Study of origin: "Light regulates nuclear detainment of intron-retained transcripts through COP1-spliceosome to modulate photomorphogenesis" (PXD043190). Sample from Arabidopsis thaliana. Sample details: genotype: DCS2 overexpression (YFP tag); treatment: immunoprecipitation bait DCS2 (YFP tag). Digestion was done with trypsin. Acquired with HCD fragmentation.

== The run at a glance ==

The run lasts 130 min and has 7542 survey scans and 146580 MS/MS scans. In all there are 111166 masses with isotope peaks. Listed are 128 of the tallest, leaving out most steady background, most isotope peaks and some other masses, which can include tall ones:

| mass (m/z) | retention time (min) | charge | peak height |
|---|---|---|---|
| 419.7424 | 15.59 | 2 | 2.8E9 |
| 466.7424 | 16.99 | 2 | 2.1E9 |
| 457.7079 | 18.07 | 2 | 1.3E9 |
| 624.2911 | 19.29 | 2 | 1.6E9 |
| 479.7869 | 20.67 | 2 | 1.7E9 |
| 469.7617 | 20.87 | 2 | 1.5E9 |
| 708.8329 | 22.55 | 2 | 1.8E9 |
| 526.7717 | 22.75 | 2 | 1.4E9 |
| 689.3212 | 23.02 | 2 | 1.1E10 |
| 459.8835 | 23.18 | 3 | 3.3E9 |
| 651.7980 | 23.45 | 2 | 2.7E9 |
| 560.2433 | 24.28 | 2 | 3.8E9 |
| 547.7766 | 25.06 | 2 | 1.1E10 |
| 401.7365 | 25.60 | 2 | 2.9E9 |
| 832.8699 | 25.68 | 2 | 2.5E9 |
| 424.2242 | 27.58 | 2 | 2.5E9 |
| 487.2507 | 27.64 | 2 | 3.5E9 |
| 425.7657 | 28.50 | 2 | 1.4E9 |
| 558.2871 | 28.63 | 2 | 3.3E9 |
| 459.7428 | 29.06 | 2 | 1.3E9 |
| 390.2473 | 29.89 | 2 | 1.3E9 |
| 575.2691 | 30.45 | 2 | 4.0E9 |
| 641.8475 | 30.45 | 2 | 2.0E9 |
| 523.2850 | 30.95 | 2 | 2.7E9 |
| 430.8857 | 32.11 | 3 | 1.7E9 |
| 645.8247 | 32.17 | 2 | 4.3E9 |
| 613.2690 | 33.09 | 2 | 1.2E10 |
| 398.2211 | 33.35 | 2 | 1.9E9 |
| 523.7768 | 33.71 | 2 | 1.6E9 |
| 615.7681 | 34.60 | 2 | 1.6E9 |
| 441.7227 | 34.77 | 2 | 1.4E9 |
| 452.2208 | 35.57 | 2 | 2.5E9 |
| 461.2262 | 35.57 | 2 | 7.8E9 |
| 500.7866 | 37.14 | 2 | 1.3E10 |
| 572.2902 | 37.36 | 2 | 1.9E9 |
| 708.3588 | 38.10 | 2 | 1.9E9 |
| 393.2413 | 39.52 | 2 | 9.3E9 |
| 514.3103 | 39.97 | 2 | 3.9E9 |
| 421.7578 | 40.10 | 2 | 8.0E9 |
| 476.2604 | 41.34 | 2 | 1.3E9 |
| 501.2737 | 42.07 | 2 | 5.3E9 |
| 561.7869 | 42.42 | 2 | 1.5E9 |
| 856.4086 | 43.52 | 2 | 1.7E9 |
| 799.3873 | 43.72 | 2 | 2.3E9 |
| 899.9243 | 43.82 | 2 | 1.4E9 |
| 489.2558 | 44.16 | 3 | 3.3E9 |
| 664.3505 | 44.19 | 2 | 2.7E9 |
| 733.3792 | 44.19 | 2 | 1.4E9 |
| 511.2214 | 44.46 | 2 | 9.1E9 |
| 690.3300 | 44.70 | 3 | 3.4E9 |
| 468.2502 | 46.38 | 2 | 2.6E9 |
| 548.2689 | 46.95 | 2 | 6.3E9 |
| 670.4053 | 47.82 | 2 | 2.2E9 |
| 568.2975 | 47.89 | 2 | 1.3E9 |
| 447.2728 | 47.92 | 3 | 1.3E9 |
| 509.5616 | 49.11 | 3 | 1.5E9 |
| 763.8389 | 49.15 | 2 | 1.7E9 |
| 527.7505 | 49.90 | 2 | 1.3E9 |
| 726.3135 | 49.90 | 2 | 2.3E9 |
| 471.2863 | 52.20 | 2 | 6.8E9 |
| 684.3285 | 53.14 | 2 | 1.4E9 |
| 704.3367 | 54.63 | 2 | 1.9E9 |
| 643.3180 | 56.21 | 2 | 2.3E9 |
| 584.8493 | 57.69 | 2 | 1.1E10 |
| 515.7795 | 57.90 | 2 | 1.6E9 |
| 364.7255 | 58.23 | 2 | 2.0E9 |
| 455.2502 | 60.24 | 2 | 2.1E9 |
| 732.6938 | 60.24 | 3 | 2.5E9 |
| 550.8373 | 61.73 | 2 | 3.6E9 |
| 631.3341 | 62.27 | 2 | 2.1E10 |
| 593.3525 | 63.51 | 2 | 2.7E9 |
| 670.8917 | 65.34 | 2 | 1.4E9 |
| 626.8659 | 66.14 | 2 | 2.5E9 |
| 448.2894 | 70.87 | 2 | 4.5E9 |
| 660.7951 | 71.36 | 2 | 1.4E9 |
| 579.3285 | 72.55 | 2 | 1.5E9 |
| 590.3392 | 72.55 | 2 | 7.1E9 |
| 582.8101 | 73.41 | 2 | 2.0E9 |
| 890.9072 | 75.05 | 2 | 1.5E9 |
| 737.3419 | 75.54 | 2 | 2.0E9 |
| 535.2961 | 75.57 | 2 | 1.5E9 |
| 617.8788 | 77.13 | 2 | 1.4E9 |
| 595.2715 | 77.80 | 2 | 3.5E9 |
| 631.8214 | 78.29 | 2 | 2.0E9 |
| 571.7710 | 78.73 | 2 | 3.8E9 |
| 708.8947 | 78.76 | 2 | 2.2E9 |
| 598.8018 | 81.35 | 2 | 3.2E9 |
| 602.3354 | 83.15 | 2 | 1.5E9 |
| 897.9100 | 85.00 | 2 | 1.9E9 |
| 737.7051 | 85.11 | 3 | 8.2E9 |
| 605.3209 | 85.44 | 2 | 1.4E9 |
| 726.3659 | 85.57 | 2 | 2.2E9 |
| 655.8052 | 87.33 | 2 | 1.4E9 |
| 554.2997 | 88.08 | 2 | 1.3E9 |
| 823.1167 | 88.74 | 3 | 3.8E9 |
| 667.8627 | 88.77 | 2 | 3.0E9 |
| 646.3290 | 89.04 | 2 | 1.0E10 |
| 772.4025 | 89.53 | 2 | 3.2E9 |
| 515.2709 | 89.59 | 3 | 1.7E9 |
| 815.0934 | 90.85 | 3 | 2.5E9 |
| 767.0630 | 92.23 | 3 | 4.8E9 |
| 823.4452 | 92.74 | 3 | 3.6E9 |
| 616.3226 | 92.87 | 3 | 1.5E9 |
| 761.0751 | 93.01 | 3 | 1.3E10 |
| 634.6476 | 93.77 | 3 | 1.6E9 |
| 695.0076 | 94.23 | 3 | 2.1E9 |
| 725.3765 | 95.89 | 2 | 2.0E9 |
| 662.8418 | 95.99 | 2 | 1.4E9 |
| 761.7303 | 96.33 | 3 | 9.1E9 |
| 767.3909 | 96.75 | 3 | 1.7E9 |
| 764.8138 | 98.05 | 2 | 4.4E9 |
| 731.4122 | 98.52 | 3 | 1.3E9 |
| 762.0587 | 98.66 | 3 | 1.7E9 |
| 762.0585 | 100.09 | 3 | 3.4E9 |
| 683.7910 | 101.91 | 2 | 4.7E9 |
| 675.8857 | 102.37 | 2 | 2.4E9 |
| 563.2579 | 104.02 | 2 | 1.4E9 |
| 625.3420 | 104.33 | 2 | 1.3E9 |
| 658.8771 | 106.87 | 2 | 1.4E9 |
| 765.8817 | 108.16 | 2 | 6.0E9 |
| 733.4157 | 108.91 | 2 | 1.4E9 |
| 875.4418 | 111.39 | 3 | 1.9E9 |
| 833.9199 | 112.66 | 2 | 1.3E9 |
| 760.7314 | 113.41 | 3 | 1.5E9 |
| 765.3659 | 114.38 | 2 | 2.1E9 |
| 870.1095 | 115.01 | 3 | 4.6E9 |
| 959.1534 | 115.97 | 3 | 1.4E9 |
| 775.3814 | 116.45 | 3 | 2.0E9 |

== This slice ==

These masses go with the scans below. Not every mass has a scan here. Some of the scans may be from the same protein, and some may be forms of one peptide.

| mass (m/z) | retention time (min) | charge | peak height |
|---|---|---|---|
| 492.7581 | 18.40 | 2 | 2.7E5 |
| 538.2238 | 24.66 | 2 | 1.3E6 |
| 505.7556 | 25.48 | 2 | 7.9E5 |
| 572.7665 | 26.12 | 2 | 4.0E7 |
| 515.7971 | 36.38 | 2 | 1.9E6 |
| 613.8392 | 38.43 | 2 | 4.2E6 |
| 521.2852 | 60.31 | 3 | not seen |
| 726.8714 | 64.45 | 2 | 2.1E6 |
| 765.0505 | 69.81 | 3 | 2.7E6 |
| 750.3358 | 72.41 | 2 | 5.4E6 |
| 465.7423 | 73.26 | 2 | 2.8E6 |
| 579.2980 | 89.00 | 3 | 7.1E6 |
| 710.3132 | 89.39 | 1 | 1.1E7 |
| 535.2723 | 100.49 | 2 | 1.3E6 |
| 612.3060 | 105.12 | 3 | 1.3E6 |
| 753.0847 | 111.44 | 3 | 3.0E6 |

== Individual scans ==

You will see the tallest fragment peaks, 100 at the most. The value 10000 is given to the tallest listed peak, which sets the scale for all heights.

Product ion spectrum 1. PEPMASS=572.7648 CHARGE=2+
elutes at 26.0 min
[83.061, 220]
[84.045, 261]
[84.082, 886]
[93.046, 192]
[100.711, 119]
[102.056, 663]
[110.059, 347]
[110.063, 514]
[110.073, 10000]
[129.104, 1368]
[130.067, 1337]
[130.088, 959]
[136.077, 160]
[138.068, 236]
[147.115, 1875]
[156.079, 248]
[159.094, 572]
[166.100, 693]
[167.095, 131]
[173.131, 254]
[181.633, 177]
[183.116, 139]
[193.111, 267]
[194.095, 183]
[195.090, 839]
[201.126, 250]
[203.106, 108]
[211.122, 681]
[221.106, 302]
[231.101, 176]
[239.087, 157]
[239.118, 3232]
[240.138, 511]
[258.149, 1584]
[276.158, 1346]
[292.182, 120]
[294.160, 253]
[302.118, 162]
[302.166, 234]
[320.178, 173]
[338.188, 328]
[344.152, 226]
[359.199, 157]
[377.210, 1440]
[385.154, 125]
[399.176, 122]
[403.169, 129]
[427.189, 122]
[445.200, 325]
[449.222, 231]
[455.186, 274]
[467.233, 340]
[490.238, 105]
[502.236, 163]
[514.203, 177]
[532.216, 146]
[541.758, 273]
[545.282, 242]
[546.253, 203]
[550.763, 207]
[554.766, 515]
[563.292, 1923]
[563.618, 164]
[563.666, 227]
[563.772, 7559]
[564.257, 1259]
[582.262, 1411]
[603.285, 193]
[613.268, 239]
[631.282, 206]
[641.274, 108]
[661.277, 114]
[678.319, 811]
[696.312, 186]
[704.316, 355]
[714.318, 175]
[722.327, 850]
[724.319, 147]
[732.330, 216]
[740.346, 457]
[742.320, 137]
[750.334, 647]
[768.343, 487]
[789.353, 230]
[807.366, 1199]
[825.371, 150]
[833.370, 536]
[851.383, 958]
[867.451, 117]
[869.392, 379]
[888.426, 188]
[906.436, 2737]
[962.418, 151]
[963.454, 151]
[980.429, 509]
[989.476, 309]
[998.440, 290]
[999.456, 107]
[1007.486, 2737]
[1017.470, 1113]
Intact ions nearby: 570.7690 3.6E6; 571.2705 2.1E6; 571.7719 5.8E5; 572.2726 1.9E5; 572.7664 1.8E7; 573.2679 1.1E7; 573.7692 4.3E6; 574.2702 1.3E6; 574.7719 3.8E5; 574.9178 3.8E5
Assignments: 147.115 (y1) | 276.158 (y2) | 377.210 (y3) | 563.292 (y4) | 678.319 (y5) | 807.366 (y6) | 906.436 (y7) | 1007.486 (y8) | 239.118 (b2) | 338.188 (b3) | 467.233 (b4) | 582.262 (b5) | 768.343 (b6) | 869.392 (b7) | 998.440 (b8) | 129.104 (y1-18) | 130.088 (y1-17) | 258.149 (y2-18) | 359.199 (y3-18) | 545.282 (y4-18) | 789.353 (y6-18) | 888.426 (y7-18) | 989.476 (y8-18) | 221.106 (b2-18) | 320.178 (b3-18) | 449.222 (b4-18) | 750.334 (b6-18) | 851.383 (b7-18) | 980.429 (b8-18) | 211.122 (a2) | 740.346 (a6) | 563.772 (prec-18^2) | 173.131 (TV-28 internal) | 183.116 (TV-18 internal) | 201.126 (TV internal) | 203.106 (TE-28 internal) | 231.101 (TE internal) | 302.118 (DW internal) | 344.152 (VED internal) | 385.154 (DWT-18 internal) | 403.169 (DWT internal) | 445.200 (TVED internal) | 532.216 (EDWT internal) | 84.045 (E-18 immonium) | 84.082 (K-17 immonium) | 102.056 (E immonium) | 110.073 (H immonium) | 159.094 (W immonium)
Peptide call: HTVEDWTEK
Assignment confidence: 0.99
Source protein: Thioredoxin H3 (TRX3, Q42403)

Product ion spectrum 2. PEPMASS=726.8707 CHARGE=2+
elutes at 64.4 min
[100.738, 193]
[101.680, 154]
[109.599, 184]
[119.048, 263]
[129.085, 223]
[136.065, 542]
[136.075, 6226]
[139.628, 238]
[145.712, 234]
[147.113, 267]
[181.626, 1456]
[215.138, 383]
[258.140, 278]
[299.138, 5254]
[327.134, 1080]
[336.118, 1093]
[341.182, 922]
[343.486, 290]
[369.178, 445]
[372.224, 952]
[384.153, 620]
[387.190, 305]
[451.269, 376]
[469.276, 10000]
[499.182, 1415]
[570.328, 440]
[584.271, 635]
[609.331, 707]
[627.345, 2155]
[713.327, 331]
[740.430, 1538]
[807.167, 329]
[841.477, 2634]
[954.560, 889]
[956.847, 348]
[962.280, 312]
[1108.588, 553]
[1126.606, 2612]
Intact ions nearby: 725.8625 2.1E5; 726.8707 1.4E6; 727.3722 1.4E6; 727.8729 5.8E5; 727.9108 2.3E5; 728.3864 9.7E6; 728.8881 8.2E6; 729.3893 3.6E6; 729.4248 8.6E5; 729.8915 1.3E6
Assignments: 147.113 (y1) | 372.224 (y3) | 469.276 (y4) | 570.328 (y5) | 627.345 (y6) | 740.430 (y7) | 841.477 (y8) | 954.560 (y9) | 1126.606 (y11) | 327.134 (b2) | 384.153 (b3) | 499.182 (b4) | 451.269 (y4-18) | 609.331 (y6-18) | 1108.588 (y11-18) | 299.138 (a2) | 215.138 (IT internal) | 336.118 (YGD internal) | 136.075 (Y immonium)
Peptide call: YYGDITIGTPPQK
Assignment confidence: 0.99
Source protein: Aspartic proteinase A3 (APA3, Q9XEC4)

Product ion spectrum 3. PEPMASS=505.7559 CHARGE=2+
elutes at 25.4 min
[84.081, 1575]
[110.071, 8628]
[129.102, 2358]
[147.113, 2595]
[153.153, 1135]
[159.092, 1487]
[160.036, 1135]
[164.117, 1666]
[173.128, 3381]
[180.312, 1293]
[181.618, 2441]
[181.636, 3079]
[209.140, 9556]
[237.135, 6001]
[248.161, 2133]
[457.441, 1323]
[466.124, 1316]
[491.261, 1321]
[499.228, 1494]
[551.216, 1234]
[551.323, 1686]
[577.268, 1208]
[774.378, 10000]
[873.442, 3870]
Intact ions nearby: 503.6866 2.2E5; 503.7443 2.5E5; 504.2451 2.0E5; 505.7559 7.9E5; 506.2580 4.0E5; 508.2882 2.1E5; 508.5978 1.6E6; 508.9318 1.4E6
Assignments: 147.113 (y1) | 248.161 (y2) | 491.261 (y4) | 774.378 (y7) | 873.442 (y8) | 237.135 (b2) | 577.268 (b6) | 129.102 (y1-18) | 209.140 (a2) | 84.081 (K-17 immonium) | 110.071 (H immonium) | 159.092 (W immonium)
Peptide call: HVGPEGWTK
Assignment confidence: 0.99
Source protein: Proteasome subunit beta type-5-A (PBE1, O23717)

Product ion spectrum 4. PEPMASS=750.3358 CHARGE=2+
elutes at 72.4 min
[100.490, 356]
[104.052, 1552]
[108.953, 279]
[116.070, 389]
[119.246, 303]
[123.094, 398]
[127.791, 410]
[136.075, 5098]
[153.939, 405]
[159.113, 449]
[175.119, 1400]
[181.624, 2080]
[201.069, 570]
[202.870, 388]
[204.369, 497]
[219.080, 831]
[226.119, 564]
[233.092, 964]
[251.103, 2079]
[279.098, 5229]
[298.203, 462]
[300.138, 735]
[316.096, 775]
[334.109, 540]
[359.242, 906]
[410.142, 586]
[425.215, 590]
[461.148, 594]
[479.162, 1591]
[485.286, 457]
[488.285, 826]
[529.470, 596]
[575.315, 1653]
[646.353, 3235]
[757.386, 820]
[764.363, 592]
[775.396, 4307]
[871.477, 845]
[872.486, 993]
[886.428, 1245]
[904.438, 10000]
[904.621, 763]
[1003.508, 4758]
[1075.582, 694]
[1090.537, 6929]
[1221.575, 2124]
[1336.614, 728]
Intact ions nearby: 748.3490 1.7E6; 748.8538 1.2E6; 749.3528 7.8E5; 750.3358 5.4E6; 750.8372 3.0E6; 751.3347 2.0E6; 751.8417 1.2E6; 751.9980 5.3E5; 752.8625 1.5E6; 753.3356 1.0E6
Assignments: 175.119 (y1) | 359.242 (y3) | 488.285 (y4) | 575.315 (y5) | 646.353 (y6) | 775.396 (y7) | 904.438 (y8) | 1003.508 (y9) | 1090.537 (y10) | 1221.575 (y11) | 1336.614 (y12) | 279.098 (b2) | 410.142 (b3) | 757.386 (y7-18) | 886.428 (y8-18) | 479.162 (b4-18) | 251.103 (a2) | 201.069 (MS-18 internal) | 219.080 (MS internal) | 316.096 (DMS-18 internal) | 334.109 (DMS internal) | 104.052 (M immonium) | 136.075 (Y immonium)
Peptide call: YDMSVEEASELAR
Assignment confidence: 0.99
Source protein: Proteasome subunit beta type-5-A (PBE1, O23717)

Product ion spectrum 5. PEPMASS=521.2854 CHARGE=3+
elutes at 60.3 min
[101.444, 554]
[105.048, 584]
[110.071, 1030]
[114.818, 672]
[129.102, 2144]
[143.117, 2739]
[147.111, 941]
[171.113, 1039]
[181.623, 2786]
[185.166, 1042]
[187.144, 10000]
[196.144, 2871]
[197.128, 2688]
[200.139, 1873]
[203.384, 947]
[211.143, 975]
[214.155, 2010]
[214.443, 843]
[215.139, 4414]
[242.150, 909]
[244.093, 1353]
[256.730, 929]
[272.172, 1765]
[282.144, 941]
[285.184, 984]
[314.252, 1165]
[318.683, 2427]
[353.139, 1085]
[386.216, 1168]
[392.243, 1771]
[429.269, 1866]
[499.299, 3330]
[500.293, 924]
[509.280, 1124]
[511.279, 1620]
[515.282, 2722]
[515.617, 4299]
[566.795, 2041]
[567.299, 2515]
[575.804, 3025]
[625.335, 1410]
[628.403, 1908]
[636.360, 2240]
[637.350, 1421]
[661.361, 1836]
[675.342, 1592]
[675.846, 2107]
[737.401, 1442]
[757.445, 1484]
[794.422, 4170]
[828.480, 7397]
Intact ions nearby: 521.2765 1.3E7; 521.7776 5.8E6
Assignments: 272.172 (y2) | 386.216 (y3) | 499.299 (y4) | 636.360 (y5) | 318.683 (y5^2) | 737.401 (y6) | 794.422 (y7) | 511.279 (y9^2) | 575.804 (y10^2) | 625.335 (y11^2) | 242.150 (b2) | 566.795 (y10-18^2) | 567.299 (y10-17^2) | 214.155 (a2) | 515.282 (prec-18^3) | 515.617 (prec-17^3) | 110.071 (H immonium)
Peptide call: QLAVENLGTHLNPR
Assignment confidence: 0.99
Source protein: Protein SEEDLING PLASTID DEVELOPMENT 1 (SPD1, F4J3R7)

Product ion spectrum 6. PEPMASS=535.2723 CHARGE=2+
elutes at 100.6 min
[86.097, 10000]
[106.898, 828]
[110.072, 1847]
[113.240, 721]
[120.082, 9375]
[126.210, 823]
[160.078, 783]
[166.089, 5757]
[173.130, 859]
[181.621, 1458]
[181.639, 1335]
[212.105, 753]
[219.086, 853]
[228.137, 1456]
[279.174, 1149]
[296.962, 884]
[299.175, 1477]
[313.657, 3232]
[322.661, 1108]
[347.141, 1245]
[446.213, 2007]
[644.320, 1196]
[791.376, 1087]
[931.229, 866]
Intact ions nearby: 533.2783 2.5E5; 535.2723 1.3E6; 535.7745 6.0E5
Assignments: 166.089 (y1) | 279.174 (y2) | 228.137 (b2) | 299.175 (b3) | 446.213 (b4) | 644.320 (b6) | 347.141 (QAM(ox) internal) | 86.097 (L/I immonium) | 120.082 (F immonium)
Peptide call: VQAM(ox)PTFIF
Assignment confidence: 0.99
Source protein: Thioredoxin H3 (TRX3, Q42403)

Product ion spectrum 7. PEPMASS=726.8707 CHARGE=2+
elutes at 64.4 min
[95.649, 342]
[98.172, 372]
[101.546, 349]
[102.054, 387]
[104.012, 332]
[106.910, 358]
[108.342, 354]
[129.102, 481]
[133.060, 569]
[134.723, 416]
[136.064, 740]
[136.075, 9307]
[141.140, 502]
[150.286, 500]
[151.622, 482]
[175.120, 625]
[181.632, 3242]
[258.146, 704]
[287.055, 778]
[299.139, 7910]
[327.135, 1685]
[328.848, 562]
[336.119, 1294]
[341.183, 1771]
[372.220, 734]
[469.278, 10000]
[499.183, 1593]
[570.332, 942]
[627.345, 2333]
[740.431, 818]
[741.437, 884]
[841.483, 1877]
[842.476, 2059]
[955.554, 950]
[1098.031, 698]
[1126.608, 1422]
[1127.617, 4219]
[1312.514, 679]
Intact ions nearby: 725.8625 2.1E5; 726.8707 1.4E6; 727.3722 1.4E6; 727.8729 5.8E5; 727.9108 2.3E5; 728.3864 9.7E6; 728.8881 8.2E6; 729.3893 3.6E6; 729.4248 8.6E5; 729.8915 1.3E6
Same precursor as scan 2 and at about the same time. Shared peaks include scan 2's b4, y3, y4, y5, y6, y7, y8 and y11.
Assignments: 372.220 (y3) | 469.278 (y4) | 570.332 (y5) | 627.345 (y6) | 740.431 (y7) | 841.483 (y8) | 1126.608 (y11) | 327.135 (b2) | 499.183 (b4) | 129.102 (y1-18) | 258.146 (y2-17) | 299.139 (a2) | 336.119 (YGD internal) | 136.075 (Y immonium)
Peptide call: YYGDITIGTPPQK
Assignment confidence: 0.99
Source protein: Aspartic proteinase A3 (APA3, Q9XEC4)

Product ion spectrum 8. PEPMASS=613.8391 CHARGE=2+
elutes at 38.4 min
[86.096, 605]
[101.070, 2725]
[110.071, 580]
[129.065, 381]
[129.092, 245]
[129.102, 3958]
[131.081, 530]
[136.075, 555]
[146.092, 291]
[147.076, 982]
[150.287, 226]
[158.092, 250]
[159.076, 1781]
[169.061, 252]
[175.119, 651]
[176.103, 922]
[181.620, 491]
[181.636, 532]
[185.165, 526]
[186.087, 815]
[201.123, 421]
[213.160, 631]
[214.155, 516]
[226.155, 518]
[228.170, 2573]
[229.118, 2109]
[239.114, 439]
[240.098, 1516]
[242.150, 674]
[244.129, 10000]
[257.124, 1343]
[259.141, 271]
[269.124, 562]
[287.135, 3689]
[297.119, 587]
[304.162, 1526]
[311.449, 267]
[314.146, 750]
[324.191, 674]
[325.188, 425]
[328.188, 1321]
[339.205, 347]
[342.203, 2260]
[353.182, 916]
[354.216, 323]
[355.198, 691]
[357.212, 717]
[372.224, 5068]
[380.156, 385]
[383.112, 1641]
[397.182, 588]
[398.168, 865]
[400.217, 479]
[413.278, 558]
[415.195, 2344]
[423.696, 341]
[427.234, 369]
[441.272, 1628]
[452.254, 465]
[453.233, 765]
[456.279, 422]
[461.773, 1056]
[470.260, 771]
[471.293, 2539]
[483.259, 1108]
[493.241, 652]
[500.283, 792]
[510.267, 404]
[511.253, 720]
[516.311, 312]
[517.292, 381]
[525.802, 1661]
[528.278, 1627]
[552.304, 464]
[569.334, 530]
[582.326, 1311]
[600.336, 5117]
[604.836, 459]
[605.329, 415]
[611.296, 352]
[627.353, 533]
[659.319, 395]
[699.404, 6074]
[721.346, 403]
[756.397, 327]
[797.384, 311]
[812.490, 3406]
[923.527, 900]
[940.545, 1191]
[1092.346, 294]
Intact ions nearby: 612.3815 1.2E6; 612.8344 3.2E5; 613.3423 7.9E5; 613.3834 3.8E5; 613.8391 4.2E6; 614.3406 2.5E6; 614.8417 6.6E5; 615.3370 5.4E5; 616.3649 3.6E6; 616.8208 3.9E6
Assignments: 147.076 (y1) | 244.129 (y2) | 372.224 (y3) | 471.293 (y4) | 600.336 (y5) | 699.404 (y6) | 812.490 (y7) | 940.545 (y8) | 159.076 (b2) | 287.135 (b3) | 415.195 (b4) | 528.278 (b5) | 627.353 (b6) | 756.397 (b7) | 129.065 (y1-18) | 354.216 (y3-18) | 355.198 (y3-17) | 582.326 (y5-18) | 923.527 (y8-17) | 461.773 (y8-18^2) | 525.802 (y9-18^2) | 269.124 (b3-18) | 397.182 (b4-18) | 398.168 (b4-17) | 510.267 (b5-18) | 511.253 (b5-17) | 131.081 (a2) | 259.141 (a3) | 500.283 (a5) | 604.836 (prec-18^2) | 605.329 (prec-17^2) | 158.092 (GQ-28 internal) | 185.165 (LV-28 internal) | 186.087 (GQ internal) | 201.123 (VE-28 internal) | 213.160 (LV internal) | 214.155 (QL-28 internal) | 226.155 (KP internal) | 228.170 (VK internal) | 229.118 (VE internal) | 242.150 (QL internal) | 257.124 (QQ internal) | 314.146 (GQQ internal) | 324.191 (LVE-18 internal) | 328.188 (VEV internal) | 339.205 (EVK-18 internal) | 342.203 (LVE internal) | 357.212 (EVK internal) | 427.234 (GQQL internal) | 441.272 (LVEV internal) | 456.279 (VEVK internal) | 470.260 (QLVE internal) | 86.096 (L/I immonium) | 101.070 (Q immonium)
Peptide call: TGQQLVEVKPQ
Assignment confidence: 0.99
Source protein: Alpha,alpha-trehalose-phosphate synthase [UDP-forming] 5 (TPS5, O23617)

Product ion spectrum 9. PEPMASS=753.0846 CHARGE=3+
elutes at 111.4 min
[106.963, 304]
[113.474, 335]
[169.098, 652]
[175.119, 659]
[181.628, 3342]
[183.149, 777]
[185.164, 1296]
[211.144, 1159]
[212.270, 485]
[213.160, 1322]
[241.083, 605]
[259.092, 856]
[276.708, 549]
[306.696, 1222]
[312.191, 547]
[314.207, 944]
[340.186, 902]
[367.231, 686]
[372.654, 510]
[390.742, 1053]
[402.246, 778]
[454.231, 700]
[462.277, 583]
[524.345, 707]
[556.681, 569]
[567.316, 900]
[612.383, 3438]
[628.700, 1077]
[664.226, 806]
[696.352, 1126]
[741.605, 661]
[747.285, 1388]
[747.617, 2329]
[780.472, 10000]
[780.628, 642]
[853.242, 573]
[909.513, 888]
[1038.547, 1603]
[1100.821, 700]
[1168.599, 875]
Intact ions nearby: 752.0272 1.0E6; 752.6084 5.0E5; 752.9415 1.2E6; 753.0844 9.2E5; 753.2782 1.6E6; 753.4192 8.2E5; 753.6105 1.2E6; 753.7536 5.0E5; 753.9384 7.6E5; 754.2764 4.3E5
Assignments: 175.119 (y1) | 402.246 (y3) | 612.383 (y5) | 306.696 (y5^2) | 780.472 (y7) | 390.742 (y7^2) | 909.513 (y8) | 1038.547 (y9) | 213.160 (b2) | 314.207 (b3) | 524.345 (b5) | 185.164 (a2) | 169.098 (PA internal) | 183.149 (PI-28 internal) | 211.144 (PI internal) | 241.083 (EE-18 internal) | 259.092 (EE internal) | 312.191 (TPI internal) | 340.186 (PLE internal) | 454.231 (PLEN internal) | 567.316 (PLENL internal) | 696.352 (PLENLE internal)
Peptide call: LVTPIPLENLEEEPAPLLNR
Assignment confidence: 0.90
Source protein: Protein SEEDLING PLASTID DEVELOPMENT 1 (SPD1, F4J3R7)

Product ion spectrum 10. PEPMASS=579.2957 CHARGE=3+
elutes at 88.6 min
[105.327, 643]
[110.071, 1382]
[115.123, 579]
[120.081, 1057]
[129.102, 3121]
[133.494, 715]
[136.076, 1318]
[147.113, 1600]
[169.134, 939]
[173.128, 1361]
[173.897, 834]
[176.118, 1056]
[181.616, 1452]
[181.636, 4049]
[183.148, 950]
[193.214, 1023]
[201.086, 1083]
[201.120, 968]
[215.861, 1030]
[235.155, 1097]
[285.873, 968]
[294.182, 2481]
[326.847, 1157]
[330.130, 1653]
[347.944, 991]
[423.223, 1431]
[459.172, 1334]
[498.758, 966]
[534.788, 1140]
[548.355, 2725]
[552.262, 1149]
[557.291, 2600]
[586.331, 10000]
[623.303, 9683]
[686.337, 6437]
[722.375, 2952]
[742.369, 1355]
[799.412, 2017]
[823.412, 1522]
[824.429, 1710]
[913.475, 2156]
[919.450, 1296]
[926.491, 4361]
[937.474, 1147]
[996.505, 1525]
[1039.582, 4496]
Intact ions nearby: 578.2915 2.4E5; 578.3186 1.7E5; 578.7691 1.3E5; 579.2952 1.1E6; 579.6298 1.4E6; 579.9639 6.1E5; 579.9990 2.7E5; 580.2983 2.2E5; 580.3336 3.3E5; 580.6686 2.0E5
Assignments: 147.113 (y1) | 294.182 (y2) | 423.223 (y3) | 552.262 (y4) | 623.303 (y5) | 722.375 (y6) | 823.412 (y7) | 937.474 (y8) | 557.291 (b5) | 686.337 (b6) | 799.412 (b7) | 913.475 (b8) | 129.102 (y1-18) | 919.450 (y8-18) | 996.505 (b9-18) | 498.758 (b9-18^2) | 201.086 (AE internal) | 330.130 (DVD internal) | 459.172 (DVDE internal) | 120.081 (F immonium)
Peptide call: KVDVDELNTVAEEFK
Assignment confidence: 0.99
Source protein: Thioredoxin H3 (TRX3, Q42403)

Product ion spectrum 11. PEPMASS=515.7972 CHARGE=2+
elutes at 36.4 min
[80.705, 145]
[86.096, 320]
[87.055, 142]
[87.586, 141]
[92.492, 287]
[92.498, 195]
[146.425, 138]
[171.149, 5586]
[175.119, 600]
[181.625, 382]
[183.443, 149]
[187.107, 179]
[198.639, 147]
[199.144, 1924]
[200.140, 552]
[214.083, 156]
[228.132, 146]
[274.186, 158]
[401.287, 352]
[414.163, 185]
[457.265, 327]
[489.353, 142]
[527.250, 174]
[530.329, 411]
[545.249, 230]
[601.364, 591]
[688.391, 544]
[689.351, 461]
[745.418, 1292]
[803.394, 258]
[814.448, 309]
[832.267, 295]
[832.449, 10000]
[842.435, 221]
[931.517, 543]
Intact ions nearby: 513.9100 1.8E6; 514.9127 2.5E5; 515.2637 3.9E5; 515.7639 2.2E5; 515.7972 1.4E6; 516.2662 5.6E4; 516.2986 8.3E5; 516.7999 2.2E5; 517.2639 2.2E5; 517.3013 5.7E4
Assignments: 175.119 (y1) | 401.287 (y3) | 530.329 (y4) | 601.364 (y5) | 688.391 (y6) | 745.418 (y7) | 832.449 (y8) | 931.517 (y9) | 199.144 (b2) | 814.448 (y8-18) | 171.149 (a2) | 187.107 (VS internal) | 86.096 (L/I immonium)
Peptide call: VVSGSAEIIR
Assignment confidence: 0.99
Source protein: Protein SEEDLING PLASTID DEVELOPMENT 1 (SPD1, F4J3R7)

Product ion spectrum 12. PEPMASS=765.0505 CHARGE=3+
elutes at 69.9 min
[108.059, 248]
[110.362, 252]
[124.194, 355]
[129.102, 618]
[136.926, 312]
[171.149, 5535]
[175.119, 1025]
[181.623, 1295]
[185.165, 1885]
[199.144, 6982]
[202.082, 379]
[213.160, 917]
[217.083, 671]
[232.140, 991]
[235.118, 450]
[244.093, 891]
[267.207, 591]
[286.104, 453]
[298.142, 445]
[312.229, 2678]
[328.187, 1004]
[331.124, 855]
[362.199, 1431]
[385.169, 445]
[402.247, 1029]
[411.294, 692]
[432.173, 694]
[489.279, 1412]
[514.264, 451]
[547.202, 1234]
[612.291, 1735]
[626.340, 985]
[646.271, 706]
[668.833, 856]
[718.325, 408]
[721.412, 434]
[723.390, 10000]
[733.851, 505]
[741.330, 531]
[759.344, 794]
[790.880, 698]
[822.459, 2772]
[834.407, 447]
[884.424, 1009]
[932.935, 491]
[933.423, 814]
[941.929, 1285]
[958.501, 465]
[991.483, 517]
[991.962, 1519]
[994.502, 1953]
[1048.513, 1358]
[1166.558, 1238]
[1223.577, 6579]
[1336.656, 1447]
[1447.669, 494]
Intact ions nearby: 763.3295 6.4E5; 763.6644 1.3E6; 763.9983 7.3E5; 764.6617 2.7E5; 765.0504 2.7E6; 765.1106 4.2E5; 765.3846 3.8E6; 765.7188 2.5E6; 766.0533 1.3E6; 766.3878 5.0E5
Assignments: 175.119 (y1) | 232.140 (y2) | 402.247 (y4) | 489.279 (y5) | 626.340 (y6) | 723.390 (y7) | 362.199 (y7^2) | 822.459 (y8) | 994.502 (y10) | 1166.558 (y12) | 1223.577 (y13) | 612.291 (y13^2) | 1336.656 (y14) | 668.833 (y14^2) | 884.424 (y18^2) | 941.929 (y19^2) | 199.144 (b2) | 312.229 (b3) | 411.294 (b4) | 108.059 (y2-17^2) | 932.935 (y19-18^2) | 933.423 (y19-17^2) | 171.149 (a2) | 185.165 (VI-28 internal) | 202.082 (SN internal) | 213.160 (VI internal) | 217.083 (DT internal) | 235.118 (PH internal) | 244.093 (NE internal) | 328.187 (IVD internal) | 331.124 (SNE internal) | 432.173 (TSNE internal)
Peptide call: VVIVDTSNEIGGDGDVPHSGIGR
Assignment confidence: 0.99
Source protein: Protein SEEDLING PLASTID DEVELOPMENT 1 (SPD1, F4J3R7)

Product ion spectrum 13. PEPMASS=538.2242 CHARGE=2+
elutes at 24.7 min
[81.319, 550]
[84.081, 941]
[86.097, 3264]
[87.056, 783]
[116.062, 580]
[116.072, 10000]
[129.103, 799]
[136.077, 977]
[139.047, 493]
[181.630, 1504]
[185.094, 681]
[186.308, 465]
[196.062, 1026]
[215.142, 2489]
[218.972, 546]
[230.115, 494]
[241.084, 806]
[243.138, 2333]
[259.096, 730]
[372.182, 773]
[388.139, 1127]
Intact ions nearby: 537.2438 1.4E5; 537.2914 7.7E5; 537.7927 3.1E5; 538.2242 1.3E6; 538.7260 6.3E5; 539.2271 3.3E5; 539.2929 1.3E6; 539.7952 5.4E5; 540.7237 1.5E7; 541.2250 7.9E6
Assignments: 116.072 (y1) | 230.115 (y2) | 243.138 (b2) | 372.182 (b3) | 215.142 (a2) | 86.097 (L/I immonium) | 87.056 (N immonium)
Peptide call: IEEEEDTNP
Assignment confidence: 0.95
Source protein: Proliferating cellular nuclear antigen 1 (PCNA, Q9M7Q7)

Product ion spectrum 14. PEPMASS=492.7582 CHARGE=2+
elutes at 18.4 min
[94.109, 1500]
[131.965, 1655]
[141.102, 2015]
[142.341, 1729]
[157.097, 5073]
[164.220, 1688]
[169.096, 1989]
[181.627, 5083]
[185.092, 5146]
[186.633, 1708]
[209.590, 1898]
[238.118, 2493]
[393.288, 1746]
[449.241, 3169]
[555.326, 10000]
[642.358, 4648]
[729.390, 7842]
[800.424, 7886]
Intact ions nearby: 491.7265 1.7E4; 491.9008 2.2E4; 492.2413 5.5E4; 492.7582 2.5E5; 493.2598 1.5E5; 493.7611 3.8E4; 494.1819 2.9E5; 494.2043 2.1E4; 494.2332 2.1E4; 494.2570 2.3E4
Assignments: 555.326 (y5) | 642.358 (y6) | 729.390 (y7) | 800.424 (y8) | 449.241 (y9^2) | 185.092 (b2) | 238.118 (b3-18) | 157.097 (a2) | 141.102 (PA-28 internal) | 169.096 (PA internal)
Peptide call: SPASSPSPVR
Assignment confidence: 0.99
Source protein: Protein SEEDLING PLASTID DEVELOPMENT 1 (SPD1, F4J3R7)

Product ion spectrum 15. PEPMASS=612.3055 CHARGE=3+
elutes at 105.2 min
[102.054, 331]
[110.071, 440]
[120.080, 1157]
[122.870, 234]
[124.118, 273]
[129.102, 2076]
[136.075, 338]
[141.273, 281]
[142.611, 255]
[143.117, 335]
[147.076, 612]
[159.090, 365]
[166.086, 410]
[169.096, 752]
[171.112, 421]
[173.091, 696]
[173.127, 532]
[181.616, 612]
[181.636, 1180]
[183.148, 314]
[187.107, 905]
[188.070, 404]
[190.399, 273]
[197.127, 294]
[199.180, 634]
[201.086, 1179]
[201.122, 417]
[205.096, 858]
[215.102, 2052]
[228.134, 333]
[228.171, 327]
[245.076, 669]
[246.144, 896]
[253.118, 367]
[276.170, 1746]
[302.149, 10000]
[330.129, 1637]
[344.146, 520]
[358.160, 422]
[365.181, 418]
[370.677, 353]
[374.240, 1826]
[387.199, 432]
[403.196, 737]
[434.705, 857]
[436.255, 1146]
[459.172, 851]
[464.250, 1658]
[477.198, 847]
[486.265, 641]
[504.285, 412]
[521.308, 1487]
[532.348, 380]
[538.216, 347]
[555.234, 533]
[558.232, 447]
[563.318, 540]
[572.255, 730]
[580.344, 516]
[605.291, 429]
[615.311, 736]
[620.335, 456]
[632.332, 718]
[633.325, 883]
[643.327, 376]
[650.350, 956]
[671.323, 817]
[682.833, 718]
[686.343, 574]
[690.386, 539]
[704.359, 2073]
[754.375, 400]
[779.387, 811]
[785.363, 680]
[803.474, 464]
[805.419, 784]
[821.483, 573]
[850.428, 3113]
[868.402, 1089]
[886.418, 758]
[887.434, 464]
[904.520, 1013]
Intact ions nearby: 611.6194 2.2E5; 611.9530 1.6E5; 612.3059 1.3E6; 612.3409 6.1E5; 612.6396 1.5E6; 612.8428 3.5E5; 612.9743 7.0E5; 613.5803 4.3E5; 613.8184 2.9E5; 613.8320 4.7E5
Assignments: 147.076 (y1) | 246.144 (y2) | 374.240 (y3) | 521.308 (y4) | 650.350 (y5) | 779.387 (y6) | 850.428 (y7) | 215.102 (b2) | 558.232 (b5) | 671.323 (b6) | 785.363 (b7) | 886.418 (b8) | 228.134 (y2-18) | 504.285 (y4-17) | 632.332 (y5-18) | 633.325 (y5-17) | 868.402 (b8-18) | 187.107 (a2) | 643.327 (a6) | 330.129 (DVD internal) | 344.146 (VDE internal) | 358.160 (DEL internal) | 459.172 (DVDE internal) | 477.198 (AEEF internal) | 102.054 (E immonium) | 120.080 (F immonium)
Peptide call: VDVDELNTVAEEFKVQ
Assignment confidence: 0.99
Source protein: Thioredoxin H3 (TRX3, Q42403)

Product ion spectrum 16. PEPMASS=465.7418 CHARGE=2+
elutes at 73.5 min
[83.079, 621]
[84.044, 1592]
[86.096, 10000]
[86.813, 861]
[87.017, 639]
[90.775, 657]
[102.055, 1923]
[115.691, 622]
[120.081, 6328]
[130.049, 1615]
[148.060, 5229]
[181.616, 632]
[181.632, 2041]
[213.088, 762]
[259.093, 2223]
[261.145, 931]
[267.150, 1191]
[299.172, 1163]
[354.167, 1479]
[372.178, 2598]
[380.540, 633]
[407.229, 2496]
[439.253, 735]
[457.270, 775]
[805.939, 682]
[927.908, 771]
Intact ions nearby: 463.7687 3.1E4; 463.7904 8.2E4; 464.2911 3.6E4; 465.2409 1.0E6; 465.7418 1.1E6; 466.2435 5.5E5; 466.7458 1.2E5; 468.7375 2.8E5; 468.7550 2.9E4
Assignments: 148.060 (y1) | 261.145 (y2) | 259.093 (b2) | 372.178 (b3) | 130.049 (y1-18) | 354.167 (b3-18) | 102.055 (a1) | 299.172 (IAN internal) | 84.044 (E-18 immonium) | 86.096 (L/I immonium)
Peptide call: EEIIANLE
Assignment confidence: 0.95
Source protein: Thioredoxin H3 (TRX3, Q42403)

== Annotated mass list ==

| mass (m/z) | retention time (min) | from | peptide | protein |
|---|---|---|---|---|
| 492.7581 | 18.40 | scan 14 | SPASSPSPVR | SPD1 |
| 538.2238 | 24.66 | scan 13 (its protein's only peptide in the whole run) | IEEEEDTNP | PCNA (rests on one peptide) |
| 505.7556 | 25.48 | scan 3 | HVGPEGWTK | PBE1 |
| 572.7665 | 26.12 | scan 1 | HTVEDWTEK | TRX3 |
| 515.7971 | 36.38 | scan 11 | VVSGSAEIIR | SPD1 |
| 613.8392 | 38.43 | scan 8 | TGQQLVEVKPQ | TPS5 |
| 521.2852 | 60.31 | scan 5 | QLAVENLGTHLNPR | SPD1 |
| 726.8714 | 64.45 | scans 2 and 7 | YYGDITIGTPPQK | APA3 |
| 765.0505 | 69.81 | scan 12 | VVIVDTSNEIGGDGDVPHSGIGR | SPD1 |
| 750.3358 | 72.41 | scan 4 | YDMSVEEASELAR | PBE1 |
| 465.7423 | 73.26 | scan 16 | EEIIANLE | TRX3 |
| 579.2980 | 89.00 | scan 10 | KVDVDELNTVAEEFK | TRX3 |
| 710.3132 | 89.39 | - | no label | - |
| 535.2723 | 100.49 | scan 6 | VQAM(ox)PTFIF | TRX3 |
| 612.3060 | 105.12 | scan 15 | VDVDELNTVAEEFKVQ | TRX3 |
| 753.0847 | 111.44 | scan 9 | LVTPIPLENLEEEPAPLLNR | SPD1 |

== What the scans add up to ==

- Scans 1, 6, 10, 15 and 16: 5 peptides of Thioredoxin H3 (TRX3, Q42403). These scans cover residues 11-19, 63-86 and 102-109 of its 118 residues.
- Scans 3 and 4: 2 peptides of Proteasome subunit beta type-5-A (PBE1, O23717). These scans cover residues 202-214 and 235-243 of its 274 residues.
- Scans 5, 9, 11, 12 and 14: 5 peptides of Protein SEEDLING PLASTID DEVELOPMENT 1 (SPD1, F4J3R7). These scans cover residues 54-63, 198-207, 245-267, 420-439 and 633-646 of its 684 residues.